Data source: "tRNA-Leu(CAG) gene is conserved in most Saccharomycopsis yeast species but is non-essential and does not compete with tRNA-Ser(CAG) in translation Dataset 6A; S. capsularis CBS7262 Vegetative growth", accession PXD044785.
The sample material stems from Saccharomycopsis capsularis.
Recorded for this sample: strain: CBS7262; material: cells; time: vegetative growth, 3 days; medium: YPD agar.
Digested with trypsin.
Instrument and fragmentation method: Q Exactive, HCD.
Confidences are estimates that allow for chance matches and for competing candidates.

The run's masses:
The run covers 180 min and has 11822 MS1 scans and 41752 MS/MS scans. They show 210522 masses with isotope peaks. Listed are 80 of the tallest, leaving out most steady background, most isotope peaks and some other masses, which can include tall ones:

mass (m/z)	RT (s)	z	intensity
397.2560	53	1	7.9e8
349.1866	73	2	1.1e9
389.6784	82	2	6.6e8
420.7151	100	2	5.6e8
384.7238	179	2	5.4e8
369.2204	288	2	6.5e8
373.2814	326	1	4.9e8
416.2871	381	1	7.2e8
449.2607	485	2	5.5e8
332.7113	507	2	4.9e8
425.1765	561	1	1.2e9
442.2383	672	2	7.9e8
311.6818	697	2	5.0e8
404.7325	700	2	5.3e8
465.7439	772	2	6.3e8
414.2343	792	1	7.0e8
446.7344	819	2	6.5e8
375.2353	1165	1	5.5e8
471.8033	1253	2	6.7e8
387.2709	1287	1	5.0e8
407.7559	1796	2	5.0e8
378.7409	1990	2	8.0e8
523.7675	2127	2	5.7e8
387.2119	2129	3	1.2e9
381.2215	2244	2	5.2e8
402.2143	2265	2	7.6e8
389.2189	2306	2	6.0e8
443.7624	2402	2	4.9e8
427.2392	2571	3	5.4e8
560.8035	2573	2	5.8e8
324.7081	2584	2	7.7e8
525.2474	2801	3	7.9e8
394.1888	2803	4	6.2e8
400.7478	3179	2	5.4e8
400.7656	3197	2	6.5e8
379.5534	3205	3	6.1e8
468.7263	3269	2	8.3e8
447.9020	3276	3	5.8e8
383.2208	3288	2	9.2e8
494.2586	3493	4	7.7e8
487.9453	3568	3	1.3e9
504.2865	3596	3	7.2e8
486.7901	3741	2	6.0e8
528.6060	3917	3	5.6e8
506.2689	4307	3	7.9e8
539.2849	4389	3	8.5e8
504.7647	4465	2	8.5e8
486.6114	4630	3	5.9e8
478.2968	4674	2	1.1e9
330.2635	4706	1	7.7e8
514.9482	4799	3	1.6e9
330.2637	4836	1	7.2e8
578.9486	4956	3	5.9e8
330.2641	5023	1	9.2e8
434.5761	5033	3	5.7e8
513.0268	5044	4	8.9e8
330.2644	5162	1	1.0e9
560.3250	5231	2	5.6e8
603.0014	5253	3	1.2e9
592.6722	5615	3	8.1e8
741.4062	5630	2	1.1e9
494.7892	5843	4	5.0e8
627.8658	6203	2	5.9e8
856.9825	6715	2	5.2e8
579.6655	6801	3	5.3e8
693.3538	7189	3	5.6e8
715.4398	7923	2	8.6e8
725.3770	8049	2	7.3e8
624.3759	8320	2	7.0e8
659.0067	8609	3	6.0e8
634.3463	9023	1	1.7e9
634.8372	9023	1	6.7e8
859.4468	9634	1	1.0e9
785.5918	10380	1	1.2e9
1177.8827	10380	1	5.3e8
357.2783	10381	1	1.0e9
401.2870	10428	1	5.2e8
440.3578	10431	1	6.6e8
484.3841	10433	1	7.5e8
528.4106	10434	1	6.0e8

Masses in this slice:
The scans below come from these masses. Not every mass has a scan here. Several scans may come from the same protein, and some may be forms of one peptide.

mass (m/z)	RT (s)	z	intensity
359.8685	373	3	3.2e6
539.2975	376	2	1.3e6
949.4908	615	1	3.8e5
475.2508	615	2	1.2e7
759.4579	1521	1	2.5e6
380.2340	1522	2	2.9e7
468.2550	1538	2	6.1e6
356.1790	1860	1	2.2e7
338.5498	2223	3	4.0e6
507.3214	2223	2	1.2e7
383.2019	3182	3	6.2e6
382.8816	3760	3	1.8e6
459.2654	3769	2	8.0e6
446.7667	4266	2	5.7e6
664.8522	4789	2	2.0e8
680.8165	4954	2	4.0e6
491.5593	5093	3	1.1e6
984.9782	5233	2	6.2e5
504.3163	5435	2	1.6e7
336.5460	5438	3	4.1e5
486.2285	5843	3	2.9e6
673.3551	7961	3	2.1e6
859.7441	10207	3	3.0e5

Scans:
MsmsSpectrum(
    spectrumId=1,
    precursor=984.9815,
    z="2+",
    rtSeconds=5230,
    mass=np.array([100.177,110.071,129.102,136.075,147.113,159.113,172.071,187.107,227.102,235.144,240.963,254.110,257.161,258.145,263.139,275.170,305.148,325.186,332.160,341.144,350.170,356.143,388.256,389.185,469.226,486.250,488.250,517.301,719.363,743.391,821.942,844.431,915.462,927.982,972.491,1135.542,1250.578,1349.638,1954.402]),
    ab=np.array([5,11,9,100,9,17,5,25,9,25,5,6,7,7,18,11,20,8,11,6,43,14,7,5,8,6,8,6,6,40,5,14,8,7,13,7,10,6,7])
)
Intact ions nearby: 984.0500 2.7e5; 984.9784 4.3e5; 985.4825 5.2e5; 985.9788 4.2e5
Top hit: SVYVGNVDYGATPEELKQ (99%)
Interpreted peaks:
136.08	imm(Y)
159.11	a(2)
172.07	int. GN
187.11	b(2)
227.10	int. PE
235.14	int. VY-CO
258.15	y(2)-NH3
263.14	int. VY
275.17	y(2)
332.16	b(3)-H2O
350.17	b(3)
356.14	int. PEE
388.26	y(3)
469.23	int. PEEL
488.25	b(5)-H2O
517.30	y(4)
719.36	b(7)
743.39	y(6)
844.43	y(7)
915.46	y(8)
972.49	y(9)
1135.54	y(10)
1250.58	y(11)
1349.64	y(12)

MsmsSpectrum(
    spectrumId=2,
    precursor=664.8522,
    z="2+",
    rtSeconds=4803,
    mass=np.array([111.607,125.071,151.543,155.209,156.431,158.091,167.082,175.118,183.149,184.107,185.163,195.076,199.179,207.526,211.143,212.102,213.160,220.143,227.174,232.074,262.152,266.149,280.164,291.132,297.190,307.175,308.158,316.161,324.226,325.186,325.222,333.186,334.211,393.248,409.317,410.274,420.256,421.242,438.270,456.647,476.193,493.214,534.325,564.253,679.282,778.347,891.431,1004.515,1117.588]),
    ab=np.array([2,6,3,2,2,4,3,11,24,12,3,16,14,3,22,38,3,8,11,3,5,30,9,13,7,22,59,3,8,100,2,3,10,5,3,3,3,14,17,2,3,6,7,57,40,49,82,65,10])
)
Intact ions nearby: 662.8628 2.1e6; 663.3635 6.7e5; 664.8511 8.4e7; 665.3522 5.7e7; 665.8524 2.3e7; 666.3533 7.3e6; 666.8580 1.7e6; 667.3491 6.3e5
Top hit: no reliable match

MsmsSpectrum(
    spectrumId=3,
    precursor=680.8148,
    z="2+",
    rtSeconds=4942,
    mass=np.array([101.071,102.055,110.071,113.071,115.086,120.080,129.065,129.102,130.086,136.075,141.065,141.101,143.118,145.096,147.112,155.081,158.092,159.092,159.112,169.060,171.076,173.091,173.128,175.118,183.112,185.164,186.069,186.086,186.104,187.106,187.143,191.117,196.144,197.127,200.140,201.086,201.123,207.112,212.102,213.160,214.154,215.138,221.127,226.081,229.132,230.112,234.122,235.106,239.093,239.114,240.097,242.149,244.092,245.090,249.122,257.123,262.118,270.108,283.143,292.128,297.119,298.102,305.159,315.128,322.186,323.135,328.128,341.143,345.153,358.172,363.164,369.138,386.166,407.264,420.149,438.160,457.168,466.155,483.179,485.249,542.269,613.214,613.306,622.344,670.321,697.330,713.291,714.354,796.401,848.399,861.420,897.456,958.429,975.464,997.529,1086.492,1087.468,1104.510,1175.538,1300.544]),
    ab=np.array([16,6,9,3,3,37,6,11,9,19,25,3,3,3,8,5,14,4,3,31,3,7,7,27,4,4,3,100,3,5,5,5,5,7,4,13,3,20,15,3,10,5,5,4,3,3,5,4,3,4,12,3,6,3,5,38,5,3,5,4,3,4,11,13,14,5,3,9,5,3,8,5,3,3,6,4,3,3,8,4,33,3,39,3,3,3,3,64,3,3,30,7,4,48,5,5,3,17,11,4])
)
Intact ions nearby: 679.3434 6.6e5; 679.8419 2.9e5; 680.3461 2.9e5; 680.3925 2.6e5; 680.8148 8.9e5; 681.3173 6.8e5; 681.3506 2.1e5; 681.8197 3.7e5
Top hit: ANAENFTAGYFR (99%)
Interpreted peaks:
101.07	int. AG-CO
102.06	imm(E)
120.08	imm(F)
129.07	int. AG
136.08	imm(Y)
145.10	int. TA-CO
155.08	int. TA-H2O
158.09	a(2)
169.06	b(2)-NH3
173.09	int. TA
175.12	y(1)
186.09	b(2)
201.09	int. AE
212.10	int. TAG-H2O
221.13	int. FT-CO
226.08	int. EN-H2O
230.11	int. TAG
234.12	int. NF-CO
239.11	b(3)-H2O
240.10	b(3)-NH3
244.09	int. EN
249.12	int. FT
257.12	b(3)
262.12	int. NF
292.13	int. AGY
297.12	int. NAE-H2O
305.16	y(2)-NH3
315.13	int. NAE
322.19	y(2)
345.15	int. NFT-H2O
358.17	a(4)
363.16	int. NFT
369.14	b(4)-NH3
386.17	b(4)
483.18	b(5)-NH3
485.25	y(3)
542.27	y(4)
613.31	y(5)
697.33	y(6)-NH3
714.35	y(6)
861.42	y(7)
958.43	y(8)-NH3
975.46	y(8)
1086.49	y(9)-H2O
1104.51	y(9)
1175.54	y(10)

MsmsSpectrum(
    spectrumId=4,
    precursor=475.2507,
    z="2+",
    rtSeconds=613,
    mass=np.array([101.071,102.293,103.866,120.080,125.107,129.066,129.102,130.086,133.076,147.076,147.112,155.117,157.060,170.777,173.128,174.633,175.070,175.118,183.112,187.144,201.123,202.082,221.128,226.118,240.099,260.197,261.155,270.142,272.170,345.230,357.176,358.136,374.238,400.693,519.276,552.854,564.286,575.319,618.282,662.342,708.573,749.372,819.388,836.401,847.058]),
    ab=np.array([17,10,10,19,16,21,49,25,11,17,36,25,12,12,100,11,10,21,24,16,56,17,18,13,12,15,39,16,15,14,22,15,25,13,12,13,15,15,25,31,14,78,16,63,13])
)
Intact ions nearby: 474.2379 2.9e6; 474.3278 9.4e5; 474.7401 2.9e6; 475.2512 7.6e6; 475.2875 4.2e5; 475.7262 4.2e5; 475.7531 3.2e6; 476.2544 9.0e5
Top hit: LSSSSNLNK (99%)
Interpreted peaks:
129.10	y(1)-H2O
130.09	y(1)-NH3
147.08	int. SS-CO
147.11	y(1)
157.06	int. SS-H2O
173.13	a(2)
175.07	int. SS
183.11	b(2)-H2O
201.12	b(2)
202.08	int. SN
261.16	y(2)
270.14	b(3)-H2O
357.18	b(4)-H2O
374.24	y(3)
575.32	y(5)
662.34	y(6)
749.37	y(7)
819.39	y(8)-NH3
836.40	y(8)

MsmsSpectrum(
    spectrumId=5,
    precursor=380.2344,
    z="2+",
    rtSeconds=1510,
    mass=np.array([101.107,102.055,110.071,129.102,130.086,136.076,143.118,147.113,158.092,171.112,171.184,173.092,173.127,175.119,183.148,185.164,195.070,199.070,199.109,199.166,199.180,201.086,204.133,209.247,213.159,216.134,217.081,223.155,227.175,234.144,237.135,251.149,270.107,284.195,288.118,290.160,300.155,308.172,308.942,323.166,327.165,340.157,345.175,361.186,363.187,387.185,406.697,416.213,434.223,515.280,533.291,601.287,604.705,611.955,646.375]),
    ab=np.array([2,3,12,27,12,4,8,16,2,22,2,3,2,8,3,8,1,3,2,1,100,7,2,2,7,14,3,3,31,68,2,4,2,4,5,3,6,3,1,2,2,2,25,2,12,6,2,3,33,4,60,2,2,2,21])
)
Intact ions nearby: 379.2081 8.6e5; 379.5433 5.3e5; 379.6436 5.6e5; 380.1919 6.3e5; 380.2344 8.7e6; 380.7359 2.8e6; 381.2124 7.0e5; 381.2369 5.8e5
Top hit: LLVAESK (95%)
Interpreted peaks:
101.11	imm(K)
102.06	imm(E)
129.10	y(1)-H2O
130.09	y(1)-NH3
143.12	int. VA-CO
147.11	y(1)
171.11	int. VA
173.09	int. AE-CO
185.16	int. LV-CO
199.07	int. ES-H2O
199.18	a(2)
201.09	int. AE
213.16	int. LV
216.13	y(2)-H2O
217.08	int. ES
227.18	b(2)
234.14	y(2)
270.11	int. AES-H2O
284.20	int. LVA
288.12	int. AES
300.16	int. VAE
345.18	y(3)-H2O
363.19	y(3)
387.19	int. VAES
416.21	y(4)-H2O
434.22	y(4)
515.28	y(5)-H2O
533.29	y(5)
646.38	y(6)

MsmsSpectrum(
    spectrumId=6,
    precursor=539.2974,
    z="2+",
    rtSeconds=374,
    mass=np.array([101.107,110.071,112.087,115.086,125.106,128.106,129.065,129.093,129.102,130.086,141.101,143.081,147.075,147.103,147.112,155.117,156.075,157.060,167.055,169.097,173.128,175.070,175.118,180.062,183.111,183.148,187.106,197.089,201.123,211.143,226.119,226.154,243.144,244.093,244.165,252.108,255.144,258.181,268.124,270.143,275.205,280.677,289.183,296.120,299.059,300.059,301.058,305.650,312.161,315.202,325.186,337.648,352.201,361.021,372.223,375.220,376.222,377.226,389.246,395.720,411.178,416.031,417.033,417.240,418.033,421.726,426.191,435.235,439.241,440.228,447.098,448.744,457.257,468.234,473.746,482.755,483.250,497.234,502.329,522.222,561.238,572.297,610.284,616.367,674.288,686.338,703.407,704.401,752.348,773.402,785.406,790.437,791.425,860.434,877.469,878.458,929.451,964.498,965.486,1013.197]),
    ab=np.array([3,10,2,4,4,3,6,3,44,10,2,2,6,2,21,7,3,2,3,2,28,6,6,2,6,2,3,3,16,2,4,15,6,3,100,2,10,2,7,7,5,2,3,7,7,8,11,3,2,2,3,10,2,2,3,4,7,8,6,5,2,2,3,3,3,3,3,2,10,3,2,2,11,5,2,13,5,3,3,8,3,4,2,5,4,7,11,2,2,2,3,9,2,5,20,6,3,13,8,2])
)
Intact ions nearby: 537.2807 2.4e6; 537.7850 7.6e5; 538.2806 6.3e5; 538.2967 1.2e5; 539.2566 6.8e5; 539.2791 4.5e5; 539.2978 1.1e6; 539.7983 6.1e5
Compared with scan 4, this peptide measures about 128.09 Da heavier. Recurring here: that scan's b(2) and y(1). Moved by the same mass: that scan's y(2) to 389.25 (y(3) here), y(3) to 502.33 (y(4) here), y(5) to 703.41 (y(6) here), y(6) to 790.44 (y(7) here), y(7) to 877.47 (y(8) here).
Top hit: LSSSSNLNKK (99%)
Interpreted peaks:
101.11	imm(K)
129.10	y(1)-H2O
130.09	y(1)-NH3
147.11	y(1)
173.13	a(2)
183.11	b(2)-H2O
201.12	b(2)
258.18	y(2)-NH3
270.14	b(3)-H2O
275.21	y(2)
352.20	y(6)++
372.22	y(3)-NH3
389.25	y(3)
395.72	y(7)++
439.24	y(8)++
473.75	y(9)-H2O++
482.76	y(9)++
502.33	y(4)
616.37	y(5)
703.41	y(6)
773.40	y(7)-NH3
790.44	y(7)
860.43	y(8)-NH3
877.47	y(8)
964.50	y(9)

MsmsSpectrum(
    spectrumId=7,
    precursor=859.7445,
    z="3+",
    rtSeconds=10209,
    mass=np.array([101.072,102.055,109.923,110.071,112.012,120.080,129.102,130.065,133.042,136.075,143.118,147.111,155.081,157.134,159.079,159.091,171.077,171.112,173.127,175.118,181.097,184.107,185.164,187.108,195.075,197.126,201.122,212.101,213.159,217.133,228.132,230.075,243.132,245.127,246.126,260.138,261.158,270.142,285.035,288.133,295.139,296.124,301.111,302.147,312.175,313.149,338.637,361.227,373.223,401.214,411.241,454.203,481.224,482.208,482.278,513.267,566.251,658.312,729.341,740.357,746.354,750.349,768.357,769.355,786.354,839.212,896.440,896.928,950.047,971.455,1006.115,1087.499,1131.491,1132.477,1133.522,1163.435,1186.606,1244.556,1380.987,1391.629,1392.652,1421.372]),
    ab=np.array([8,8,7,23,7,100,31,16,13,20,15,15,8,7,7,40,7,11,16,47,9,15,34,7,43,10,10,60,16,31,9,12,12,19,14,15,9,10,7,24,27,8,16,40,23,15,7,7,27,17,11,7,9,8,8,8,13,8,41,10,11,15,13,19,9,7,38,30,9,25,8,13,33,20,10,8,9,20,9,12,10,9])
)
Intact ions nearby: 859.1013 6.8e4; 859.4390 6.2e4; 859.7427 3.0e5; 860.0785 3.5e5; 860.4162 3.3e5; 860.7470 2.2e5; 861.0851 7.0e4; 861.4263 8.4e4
Top hit: NPTWTSVPFGVFLC[Carbamidomethyl]LEC[Carbamidomethyl]SAVHR (90%)
Interpreted peaks:
102.06	imm(E)
110.07	imm(H)
120.08	imm(F)
133.04	imm(C(cam))
143.12	int. AV-CO
159.09	imm(W)
171.11	int. AV
175.12	y(1)
184.11	a(2)
187.11	int. SV
195.08	b(2)-NH3
197.13	int. VP
212.10	b(2)
217.13	int. PF-CO
243.13	int. LE
245.13	int. PF
260.14	int. TW-CO
261.16	int. FL
288.13	int. TW
295.14	b(3)-H2O
296.12	b(3)-NH3
302.15	int. PFG
312.18	y(2)
313.15	b(3)
401.21	int. VPFG
411.24	y(3)
481.22	b(4)-H2O
482.21	b(4)-NH3
482.28	y(4)
566.25	y(9)++
729.34	y(6)
768.36	b(7)-H2O
769.36	b(7)-NH3
896.44	y(15)++
971.46	y(8)
1087.50	b(10)
1131.49	y(9)
1244.56	y(10)
1391.63	y(11)

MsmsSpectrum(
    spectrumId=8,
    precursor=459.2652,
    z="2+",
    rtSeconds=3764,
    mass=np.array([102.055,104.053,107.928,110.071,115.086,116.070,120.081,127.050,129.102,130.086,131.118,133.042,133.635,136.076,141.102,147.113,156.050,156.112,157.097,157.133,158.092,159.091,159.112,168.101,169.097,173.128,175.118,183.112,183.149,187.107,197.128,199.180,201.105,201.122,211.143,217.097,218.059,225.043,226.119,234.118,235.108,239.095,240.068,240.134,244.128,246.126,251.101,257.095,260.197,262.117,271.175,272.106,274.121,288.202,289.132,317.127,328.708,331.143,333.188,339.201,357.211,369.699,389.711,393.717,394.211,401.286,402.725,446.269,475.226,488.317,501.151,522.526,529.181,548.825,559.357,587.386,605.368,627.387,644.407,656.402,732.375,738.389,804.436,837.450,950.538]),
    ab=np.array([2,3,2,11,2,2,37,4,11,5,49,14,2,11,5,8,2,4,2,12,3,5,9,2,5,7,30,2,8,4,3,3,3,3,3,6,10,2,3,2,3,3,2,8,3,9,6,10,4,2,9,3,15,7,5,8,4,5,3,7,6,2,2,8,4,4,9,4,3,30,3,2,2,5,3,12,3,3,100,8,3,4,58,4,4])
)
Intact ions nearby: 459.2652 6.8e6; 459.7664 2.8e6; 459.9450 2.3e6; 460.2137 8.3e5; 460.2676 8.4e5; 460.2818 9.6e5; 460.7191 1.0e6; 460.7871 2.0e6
Top hit: IC[Carbamidomethyl]GVSIIR (99%)
Interpreted peaks:
129.10	int. GV-CO
133.04	imm(C(cam))
157.10	int. GV
158.09	y(1)-NH3
159.11	int. VS-CO
169.10	int. VS-H2O
173.13	int. SI-CO
175.12	y(1)
183.11	int. SI-H2O
187.11	int. VS
201.12	int. SI
218.06	int. C[Carbamidomethyl]G
226.12	int. GVS-H2O
244.13	int. GVS
246.13	a(2)
271.18	y(2)-NH3
274.12	b(2)
288.20	y(2)
317.13	int. C[Carbamidomethyl]GV
331.14	b(3)
357.21	int. GVSI
393.72	y(7)-H2O++
394.21	y(7)-NH3++
401.29	y(3)
402.73	y(7)++
488.32	y(4)
587.39	y(5)
644.41	y(6)
804.44	y(7)

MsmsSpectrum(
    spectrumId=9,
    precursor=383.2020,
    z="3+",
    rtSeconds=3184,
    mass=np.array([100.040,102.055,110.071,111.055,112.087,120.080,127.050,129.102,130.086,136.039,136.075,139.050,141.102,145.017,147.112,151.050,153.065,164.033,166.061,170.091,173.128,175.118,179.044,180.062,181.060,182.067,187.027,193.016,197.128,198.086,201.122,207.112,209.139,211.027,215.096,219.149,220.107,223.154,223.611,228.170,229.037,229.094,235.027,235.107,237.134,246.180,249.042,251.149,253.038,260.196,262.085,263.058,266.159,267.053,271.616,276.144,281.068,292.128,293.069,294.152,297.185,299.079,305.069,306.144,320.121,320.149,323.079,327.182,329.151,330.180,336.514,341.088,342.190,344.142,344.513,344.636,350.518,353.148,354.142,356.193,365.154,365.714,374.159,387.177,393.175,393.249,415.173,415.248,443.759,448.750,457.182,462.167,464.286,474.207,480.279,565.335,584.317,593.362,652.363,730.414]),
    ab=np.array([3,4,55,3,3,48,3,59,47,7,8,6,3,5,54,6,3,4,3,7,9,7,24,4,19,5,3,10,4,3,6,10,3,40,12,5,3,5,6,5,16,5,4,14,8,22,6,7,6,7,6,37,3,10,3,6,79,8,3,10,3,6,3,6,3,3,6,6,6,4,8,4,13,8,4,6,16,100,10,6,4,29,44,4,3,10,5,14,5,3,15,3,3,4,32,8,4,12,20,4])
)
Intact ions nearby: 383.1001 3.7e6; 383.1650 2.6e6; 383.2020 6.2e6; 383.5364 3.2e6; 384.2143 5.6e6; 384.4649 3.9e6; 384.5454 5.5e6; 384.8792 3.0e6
Top hit: NM[Oxidation]GVHISFVK (99%)
Interpreted peaks:
110.07	imm(H)
120.08	imm(F)
129.10	y(1)-H2O
130.09	y(1)-NH3
147.11	y(1)
197.13	y(3)++
198.09	b(2)-CH4SO
228.17	y(2)-H2O
246.18	y(2)
262.09	b(2)
294.15	int. GVH
297.19	y(5)++
365.71	y(6)++
393.25	y(3)
415.25	y(7)++
443.76	y(8)++
480.28	y(4)
593.36	y(5)

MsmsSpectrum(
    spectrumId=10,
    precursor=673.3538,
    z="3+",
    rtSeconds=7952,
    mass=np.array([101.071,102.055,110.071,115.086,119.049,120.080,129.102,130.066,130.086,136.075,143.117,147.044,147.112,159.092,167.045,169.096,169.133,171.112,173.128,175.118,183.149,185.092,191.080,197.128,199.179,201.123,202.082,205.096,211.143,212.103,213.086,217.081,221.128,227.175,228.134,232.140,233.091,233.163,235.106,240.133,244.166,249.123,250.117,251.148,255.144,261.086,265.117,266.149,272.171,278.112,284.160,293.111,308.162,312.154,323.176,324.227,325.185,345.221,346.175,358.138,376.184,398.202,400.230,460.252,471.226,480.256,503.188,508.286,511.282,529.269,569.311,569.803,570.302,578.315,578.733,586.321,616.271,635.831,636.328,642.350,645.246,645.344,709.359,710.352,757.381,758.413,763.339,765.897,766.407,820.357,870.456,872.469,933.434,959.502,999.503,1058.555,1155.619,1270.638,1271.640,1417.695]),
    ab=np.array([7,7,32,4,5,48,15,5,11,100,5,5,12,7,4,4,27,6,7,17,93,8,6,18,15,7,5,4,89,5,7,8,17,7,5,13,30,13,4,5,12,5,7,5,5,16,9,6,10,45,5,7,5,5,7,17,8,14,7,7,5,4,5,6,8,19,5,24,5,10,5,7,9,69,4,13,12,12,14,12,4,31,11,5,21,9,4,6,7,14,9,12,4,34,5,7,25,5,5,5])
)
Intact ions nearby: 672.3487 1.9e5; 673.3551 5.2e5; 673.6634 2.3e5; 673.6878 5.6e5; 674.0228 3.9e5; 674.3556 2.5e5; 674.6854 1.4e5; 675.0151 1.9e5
Top hit: YNPLIFDPVSNIHYLGR (99%)
Interpreted peaks:
110.07	imm(H)
120.08	imm(F)
136.08	imm(Y)
143.12	int. LG-CO
169.13	int. PV-CO
171.11	int. LG
175.12	y(1)
183.15	int. PL-CO
185.09	int. DP-CO
197.13	int. PV
199.18	int. LI-CO
202.08	int. SN
211.14	int. PL
212.10	int. NP
213.09	int. DP
227.18	int. LI
228.13	int. NI
232.14	y(2)
250.12	a(2)
251.15	int. IH
261.09	b(2)-NH3
266.15	int. PVS-H2O
278.11	b(2)
284.16	int. PVS
312.15	int. DPV
323.18	y(5)++
324.23	int. PLI
325.19	int. NPL
345.22	y(3)
358.14	b(3)-NH3
376.18	int. IFD
398.20	int. PVSN
471.23	b(4)-NH3
480.26	y(8)++
508.29	y(4)
511.28	int. PVSNI
569.31	y(10)-H2O++
569.80	y(10)-NH3++
570.30	y(10)-NH3++ iso1
578.32	y(10)++
586.32	int. PLIFD
635.83	y(11)++
636.33	y(11)++ iso1
645.34	y(5)
709.36	y(12)++
757.38	y(13)-NH3++
765.90	y(13)++
872.47	y(7)
959.50	y(8)
1058.56	y(9)
1155.62	y(10)
1270.64	y(11)
1271.64	y(11) iso1

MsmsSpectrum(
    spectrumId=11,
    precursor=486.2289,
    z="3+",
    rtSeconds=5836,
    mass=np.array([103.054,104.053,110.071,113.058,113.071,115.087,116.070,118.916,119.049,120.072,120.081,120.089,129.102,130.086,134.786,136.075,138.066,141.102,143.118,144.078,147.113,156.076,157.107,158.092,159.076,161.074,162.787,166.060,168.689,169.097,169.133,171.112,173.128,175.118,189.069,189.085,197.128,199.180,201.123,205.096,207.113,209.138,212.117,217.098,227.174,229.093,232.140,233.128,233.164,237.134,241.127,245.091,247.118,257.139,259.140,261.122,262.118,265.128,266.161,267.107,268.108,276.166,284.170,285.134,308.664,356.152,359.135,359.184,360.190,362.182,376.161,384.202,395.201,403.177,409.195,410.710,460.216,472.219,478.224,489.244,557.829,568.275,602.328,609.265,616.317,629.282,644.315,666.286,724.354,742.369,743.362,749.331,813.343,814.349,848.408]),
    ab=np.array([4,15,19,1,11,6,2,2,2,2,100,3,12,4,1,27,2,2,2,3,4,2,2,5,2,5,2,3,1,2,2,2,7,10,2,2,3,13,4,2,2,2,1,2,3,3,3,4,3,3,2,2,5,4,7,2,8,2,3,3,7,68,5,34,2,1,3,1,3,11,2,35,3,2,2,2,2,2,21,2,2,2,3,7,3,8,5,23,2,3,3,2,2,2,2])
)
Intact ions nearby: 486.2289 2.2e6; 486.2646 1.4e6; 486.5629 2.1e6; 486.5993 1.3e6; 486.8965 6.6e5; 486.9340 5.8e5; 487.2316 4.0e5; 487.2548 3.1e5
Top hit: FHVPYFGMTDSR (99%)
Interpreted peaks:
104.05	imm(M)
110.07	imm(H)
120.08	imm(F)
136.08	imm(Y)
157.11	y(1)-H2O
158.09	y(1)-NH3
161.07	int. GM-CO
169.13	int. VP-CO
175.12	y(1)
189.07	int. GM
197.13	int. VP
205.10	int. FG
209.14	int. HV-CO
233.13	int. PY-CO
237.13	int. HV
241.13	b(4)++
257.14	a(2)
261.12	int. PY
285.13	b(2)
360.19	int. VPY
384.20	b(3)
460.22	y(4)-H2O
478.22	y(4)
609.27	y(5)
644.32	b(5)
666.29	y(6)
848.41	b(7)

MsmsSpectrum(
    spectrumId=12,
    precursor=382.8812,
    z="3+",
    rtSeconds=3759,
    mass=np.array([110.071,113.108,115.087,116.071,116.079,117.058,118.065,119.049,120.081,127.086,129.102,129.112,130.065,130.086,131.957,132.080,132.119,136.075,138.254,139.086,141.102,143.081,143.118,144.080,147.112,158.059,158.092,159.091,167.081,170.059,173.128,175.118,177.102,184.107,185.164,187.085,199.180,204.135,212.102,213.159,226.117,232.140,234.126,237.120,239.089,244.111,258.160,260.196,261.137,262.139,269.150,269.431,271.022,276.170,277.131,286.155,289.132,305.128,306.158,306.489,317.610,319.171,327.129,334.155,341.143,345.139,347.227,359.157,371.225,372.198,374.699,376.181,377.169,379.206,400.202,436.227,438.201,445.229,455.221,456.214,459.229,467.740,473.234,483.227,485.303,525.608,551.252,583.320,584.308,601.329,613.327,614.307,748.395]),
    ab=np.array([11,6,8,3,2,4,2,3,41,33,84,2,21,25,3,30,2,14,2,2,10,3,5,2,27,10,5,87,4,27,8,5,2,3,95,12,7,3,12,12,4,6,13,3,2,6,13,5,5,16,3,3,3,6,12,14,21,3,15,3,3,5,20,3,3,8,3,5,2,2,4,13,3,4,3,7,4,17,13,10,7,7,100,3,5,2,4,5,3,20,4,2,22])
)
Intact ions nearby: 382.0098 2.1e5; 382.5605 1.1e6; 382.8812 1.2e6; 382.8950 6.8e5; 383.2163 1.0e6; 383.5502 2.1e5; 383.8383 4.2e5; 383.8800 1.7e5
Top hit: IVWFKPNDK (99%)
Interpreted peaks:
120.08	imm(F)
129.10	y(1)-H2O
130.09	y(1)-NH3
147.11	y(1)
159.09	imm(W)
184.11	int. PN-CO
185.16	a(2)
212.10	int. PN
213.16	b(2)
237.12	y(4)++
258.16	int. VW-CO
262.14	y(2)
276.17	int. FK
286.16	int. VW
306.16	int. WF-CO
327.13	int. PND
334.16	int. WF
359.16	y(3)-NH3
374.70	y(6)++
376.18	y(3)
455.22	y(4)-H2O
459.23	y(7)-NH3++
467.74	y(7)++
473.23	y(4)
583.32	y(5)-H2O
601.33	y(5)
748.40	y(6)

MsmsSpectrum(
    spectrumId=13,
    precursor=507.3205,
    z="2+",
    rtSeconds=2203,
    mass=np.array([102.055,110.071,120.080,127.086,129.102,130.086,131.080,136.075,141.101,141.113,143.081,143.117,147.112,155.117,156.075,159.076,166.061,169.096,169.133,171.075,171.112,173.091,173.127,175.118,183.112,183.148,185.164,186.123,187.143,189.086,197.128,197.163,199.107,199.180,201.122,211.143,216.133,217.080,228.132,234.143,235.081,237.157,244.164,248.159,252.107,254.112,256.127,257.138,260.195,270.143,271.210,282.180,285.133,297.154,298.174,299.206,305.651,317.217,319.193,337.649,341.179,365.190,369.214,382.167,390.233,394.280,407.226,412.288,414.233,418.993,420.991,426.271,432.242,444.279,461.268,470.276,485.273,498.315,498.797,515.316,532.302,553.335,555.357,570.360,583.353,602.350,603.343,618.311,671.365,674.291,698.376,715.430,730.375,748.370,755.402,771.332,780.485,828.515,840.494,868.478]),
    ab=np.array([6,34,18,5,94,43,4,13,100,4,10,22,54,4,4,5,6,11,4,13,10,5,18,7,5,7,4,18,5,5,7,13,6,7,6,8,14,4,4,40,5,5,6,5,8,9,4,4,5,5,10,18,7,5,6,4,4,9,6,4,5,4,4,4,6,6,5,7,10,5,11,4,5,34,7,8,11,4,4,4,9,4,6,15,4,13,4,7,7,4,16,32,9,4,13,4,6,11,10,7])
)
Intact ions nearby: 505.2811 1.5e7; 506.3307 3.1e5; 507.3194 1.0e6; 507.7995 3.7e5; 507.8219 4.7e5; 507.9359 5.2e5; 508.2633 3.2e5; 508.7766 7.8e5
Top hit: GKLLPGITSK (95%)
Interpreted peaks:
129.10	y(1)-H2O
130.09	y(1)-NH3
147.11	y(1)
169.10	b(2)-NH3
186.12	b(2)
216.13	y(2)-H2O
234.14	y(2)
271.21	a(3)
282.18	b(3)-NH3
299.21	b(3)
369.21	int. PGIT
394.28	b(4)-H2O
412.29	b(4)
498.32	precursor-H2O++
602.35	y(6)
715.43	y(7)
780.49	b(8)
828.52	y(8)

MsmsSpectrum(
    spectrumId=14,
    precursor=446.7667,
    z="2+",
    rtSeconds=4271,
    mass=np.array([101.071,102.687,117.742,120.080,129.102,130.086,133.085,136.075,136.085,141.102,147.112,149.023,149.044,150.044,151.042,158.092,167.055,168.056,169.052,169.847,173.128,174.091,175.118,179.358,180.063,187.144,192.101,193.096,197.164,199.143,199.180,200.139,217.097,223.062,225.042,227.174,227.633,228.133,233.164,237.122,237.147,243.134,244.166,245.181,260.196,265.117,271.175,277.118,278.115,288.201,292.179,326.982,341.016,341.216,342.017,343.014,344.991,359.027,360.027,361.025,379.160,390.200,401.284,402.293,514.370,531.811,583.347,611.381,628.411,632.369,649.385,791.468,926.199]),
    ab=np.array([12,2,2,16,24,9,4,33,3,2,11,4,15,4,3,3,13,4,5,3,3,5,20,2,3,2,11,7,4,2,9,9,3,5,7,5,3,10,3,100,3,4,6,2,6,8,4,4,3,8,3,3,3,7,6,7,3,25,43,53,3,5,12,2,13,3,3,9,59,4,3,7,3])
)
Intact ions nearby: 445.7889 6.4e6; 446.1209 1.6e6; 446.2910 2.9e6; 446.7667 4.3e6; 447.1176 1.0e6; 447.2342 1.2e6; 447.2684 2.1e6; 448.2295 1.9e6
Top hit: TYNLILR (99%)
Interpreted peaks:
136.08	imm(Y)
158.09	y(1)-NH3
175.12	y(1)
237.12	a(2)
265.12	b(2)
271.18	y(2)-NH3
288.20	y(2)
341.22	int. NLI
379.16	b(3)
401.28	y(3)
514.37	y(4)
611.38	y(5)-NH3
628.41	y(5)
791.47	y(6)

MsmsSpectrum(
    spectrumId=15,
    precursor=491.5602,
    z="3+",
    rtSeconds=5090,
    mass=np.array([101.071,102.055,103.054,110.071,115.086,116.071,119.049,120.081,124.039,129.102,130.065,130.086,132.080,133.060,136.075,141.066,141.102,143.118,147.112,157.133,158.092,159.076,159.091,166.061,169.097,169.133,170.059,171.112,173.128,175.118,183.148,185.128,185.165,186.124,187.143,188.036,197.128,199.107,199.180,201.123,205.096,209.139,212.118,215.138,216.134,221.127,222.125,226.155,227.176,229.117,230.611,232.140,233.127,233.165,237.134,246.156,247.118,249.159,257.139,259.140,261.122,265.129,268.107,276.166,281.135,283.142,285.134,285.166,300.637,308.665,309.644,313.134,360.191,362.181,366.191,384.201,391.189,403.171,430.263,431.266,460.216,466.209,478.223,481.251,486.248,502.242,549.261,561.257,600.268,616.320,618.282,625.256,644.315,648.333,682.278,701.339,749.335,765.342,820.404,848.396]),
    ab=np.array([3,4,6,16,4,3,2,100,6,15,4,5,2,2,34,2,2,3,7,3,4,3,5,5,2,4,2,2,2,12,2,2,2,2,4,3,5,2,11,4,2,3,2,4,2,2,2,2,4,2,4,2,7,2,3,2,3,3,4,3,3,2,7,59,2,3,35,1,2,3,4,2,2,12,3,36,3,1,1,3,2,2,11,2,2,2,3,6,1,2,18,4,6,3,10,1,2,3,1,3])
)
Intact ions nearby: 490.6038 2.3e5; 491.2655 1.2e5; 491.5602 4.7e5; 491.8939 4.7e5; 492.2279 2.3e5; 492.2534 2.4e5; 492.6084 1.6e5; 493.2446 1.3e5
Relative to scan 11, the neutral mass is about 15.99 Da heavier. Shared peaks include scan 11's b(2), b(3), b(5), b(7), y(1) and y(4). Moved by the same mass: scan 11's y(5) to 625.26, y(6) to 682.28.
Top hit: FHVPYFGM[Oxidation]TDSR (99%)
Interpreted peaks:
110.07	imm(H)
120.08	imm(F)
136.08	imm(Y)
158.09	y(1)-NH3
169.13	int. VP-CO
175.12	y(1)
197.13	int. VP
205.10	int. FG
209.14	int. HV-CO
230.61	y(4)-H2O++
233.13	int. PY-CO
237.13	int. HV
257.14	a(2)
261.12	int. PY
281.14	y(5)-CH4SO++
285.13	b(2)
313.13	y(5)++
360.19	int. VPY
366.19	b(3)-H2O
384.20	b(3)
460.22	y(4)-H2O
478.22	y(4)
481.25	b(4)
561.26	y(5)-CH4SO
616.32	a(5)
618.28	y(6)-CH4SO
625.26	y(5)
644.32	b(5)
682.28	y(6)
820.40	a(7)
848.40	b(7)

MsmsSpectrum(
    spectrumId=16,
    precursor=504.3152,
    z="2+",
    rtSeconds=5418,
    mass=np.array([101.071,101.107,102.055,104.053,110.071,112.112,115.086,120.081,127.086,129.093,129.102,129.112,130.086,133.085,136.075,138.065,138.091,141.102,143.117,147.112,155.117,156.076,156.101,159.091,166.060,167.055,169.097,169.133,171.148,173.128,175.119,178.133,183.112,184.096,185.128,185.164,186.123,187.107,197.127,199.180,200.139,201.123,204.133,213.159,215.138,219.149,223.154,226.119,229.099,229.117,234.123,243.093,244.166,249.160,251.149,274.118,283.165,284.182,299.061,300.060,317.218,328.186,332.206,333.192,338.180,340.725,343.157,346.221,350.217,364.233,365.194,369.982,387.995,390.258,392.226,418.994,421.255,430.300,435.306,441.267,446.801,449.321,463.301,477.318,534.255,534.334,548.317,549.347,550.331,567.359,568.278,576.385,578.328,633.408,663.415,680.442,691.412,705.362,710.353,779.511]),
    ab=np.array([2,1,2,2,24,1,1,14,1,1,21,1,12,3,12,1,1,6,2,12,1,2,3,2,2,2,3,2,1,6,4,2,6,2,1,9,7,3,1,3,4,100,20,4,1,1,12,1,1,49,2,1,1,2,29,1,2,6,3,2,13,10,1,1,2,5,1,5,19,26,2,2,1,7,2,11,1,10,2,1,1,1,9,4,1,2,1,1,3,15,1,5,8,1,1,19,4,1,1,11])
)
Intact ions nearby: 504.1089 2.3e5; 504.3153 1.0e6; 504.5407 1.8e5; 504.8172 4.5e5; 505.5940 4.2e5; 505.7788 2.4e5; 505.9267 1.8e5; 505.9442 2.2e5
Top hit: DLVLHIIGK (99%)
Interpreted peaks:
101.11	imm(K)
110.07	imm(H)
129.10	y(1)-H2O
130.09	y(1)-NH3
147.11	y(1)
185.16	int. LV-CO
186.12	y(2)-H2O
187.11	y(2)-NH3
201.12	a(2)
204.13	y(2)
213.16	int. LV
223.15	int. LH-CO
229.12	b(2)
251.15	int. LH
284.18	y(5)++
317.22	y(3)
328.19	b(3)
340.73	y(6)++
350.22	int. VLH
364.23	int. LHI
390.26	y(7)++
421.26	int. HIIG
430.30	y(4)
441.27	b(4)
446.80	y(8)++
463.30	int. LVLH
477.32	int. LHII
550.33	y(5)-NH3
567.36	y(5)
578.33	b(5)
663.42	y(6)-NH3
680.44	y(6)
691.41	b(6)
779.51	y(7)

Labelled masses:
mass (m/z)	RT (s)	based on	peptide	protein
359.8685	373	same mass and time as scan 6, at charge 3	LSSSSNLNKK	Eukaryotic translation initiation factor 3 subunit D (A0AAV5QGI7)
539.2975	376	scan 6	LSSSSNLNKK	Eukaryotic translation initiation factor 3 subunit D (A0AAV5QGI7)
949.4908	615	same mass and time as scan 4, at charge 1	LSSSSNLNK	Eukaryotic translation initiation factor 3 subunit D (A0AAV5QGI7)
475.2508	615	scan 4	LSSSSNLNK	Eukaryotic translation initiation factor 3 subunit D (A0AAV5QGI7)
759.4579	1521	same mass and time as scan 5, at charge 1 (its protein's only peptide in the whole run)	LLVAESK	Uncharacterized protein (A0AAV5QXP7) (rests on one peptide)
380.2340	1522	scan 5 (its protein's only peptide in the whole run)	LLVAESK	Uncharacterized protein (A0AAV5QXP7) (rests on one peptide)
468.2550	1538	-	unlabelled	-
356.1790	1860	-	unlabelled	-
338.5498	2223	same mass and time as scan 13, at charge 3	GKLLPGITSK	3-isopropylmalate dehydratase (A0AAV5QEZ8)
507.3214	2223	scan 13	GKLLPGITSK	3-isopropylmalate dehydratase (A0AAV5QEZ8)
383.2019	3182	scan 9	NM[Oxidation]GVHISFVK	ADP-ribosylation factor GTPase-activating protein (A0AAV5QP69)
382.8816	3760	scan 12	IVWFKPNDK	mRNA-binding translational repressor (A0AAV5QTH6)
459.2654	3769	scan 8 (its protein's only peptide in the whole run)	IC[Carbamidomethyl]GVSIIR	uracil phosphoribosyltransferase (A0AAV5QPI5) (rests on one peptide)
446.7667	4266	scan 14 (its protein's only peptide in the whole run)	TYNLILR	Proteasome regulatory particle lid subunit (A0AAV5QLU2) (rests on one peptide)
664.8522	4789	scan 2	unlabelled	-
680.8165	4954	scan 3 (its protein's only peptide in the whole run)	ANAENFTAGYFR	Pcs60 protein (A0AAV5QUB9) (rests on one peptide)
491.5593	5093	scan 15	FHVPYFGM[Oxidation]TDSR	3-isopropylmalate dehydratase (A0AAV5QEZ8)
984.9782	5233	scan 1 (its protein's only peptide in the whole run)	SVYVGNVDYGATPEELKQ	RRM domain-containing protein (A0AAV5QE13) (rests on one peptide)
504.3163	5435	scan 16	DLVLHIIGK	3-isopropylmalate dehydratase (A0AAV5QEZ8)
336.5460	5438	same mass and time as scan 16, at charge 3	DLVLHIIGK	3-isopropylmalate dehydratase (A0AAV5QEZ8)
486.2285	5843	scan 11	FHVPYFGMTDSR	3-isopropylmalate dehydratase (A0AAV5QEZ8)
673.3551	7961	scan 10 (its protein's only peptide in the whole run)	YNPLIFDPVSNIHYLGR	GTPase-activating protein (A0AAV5QVJ7) (rests on one peptide)
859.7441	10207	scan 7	NPTWTSVPFGVFLC[Carbamidomethyl]LEC[Carbamidomethyl]SAVHR	ADP-ribosylation factor GTPase-activating protein (A0AAV5QP69)

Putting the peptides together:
- Scans 4 and 6: 2 peptides of Eukaryotic translation initiation factor 3 subunit D (DASC09_011560, A0AAV5QGI7, Saccharomycopsis crataegensis). These scans cover residues 236-245 of its 593 residues.
- Scans 7 and 9: 2 peptides of ADP-ribosylation factor GTPase-activating protein (DASC09_037940, A0AAV5QP69, Saccharomycopsis crataegensis). These scans cover residues 76-107 of its 494 residues.
- Scans 11, 13, 15 and 16: 3 peptides of 3-isopropylmalate dehydratase (DASC09_003150, A0AAV5QEZ8, Saccharomycopsis crataegensis). These scans cover residues 105-116 and 184-202 of its 748 residues.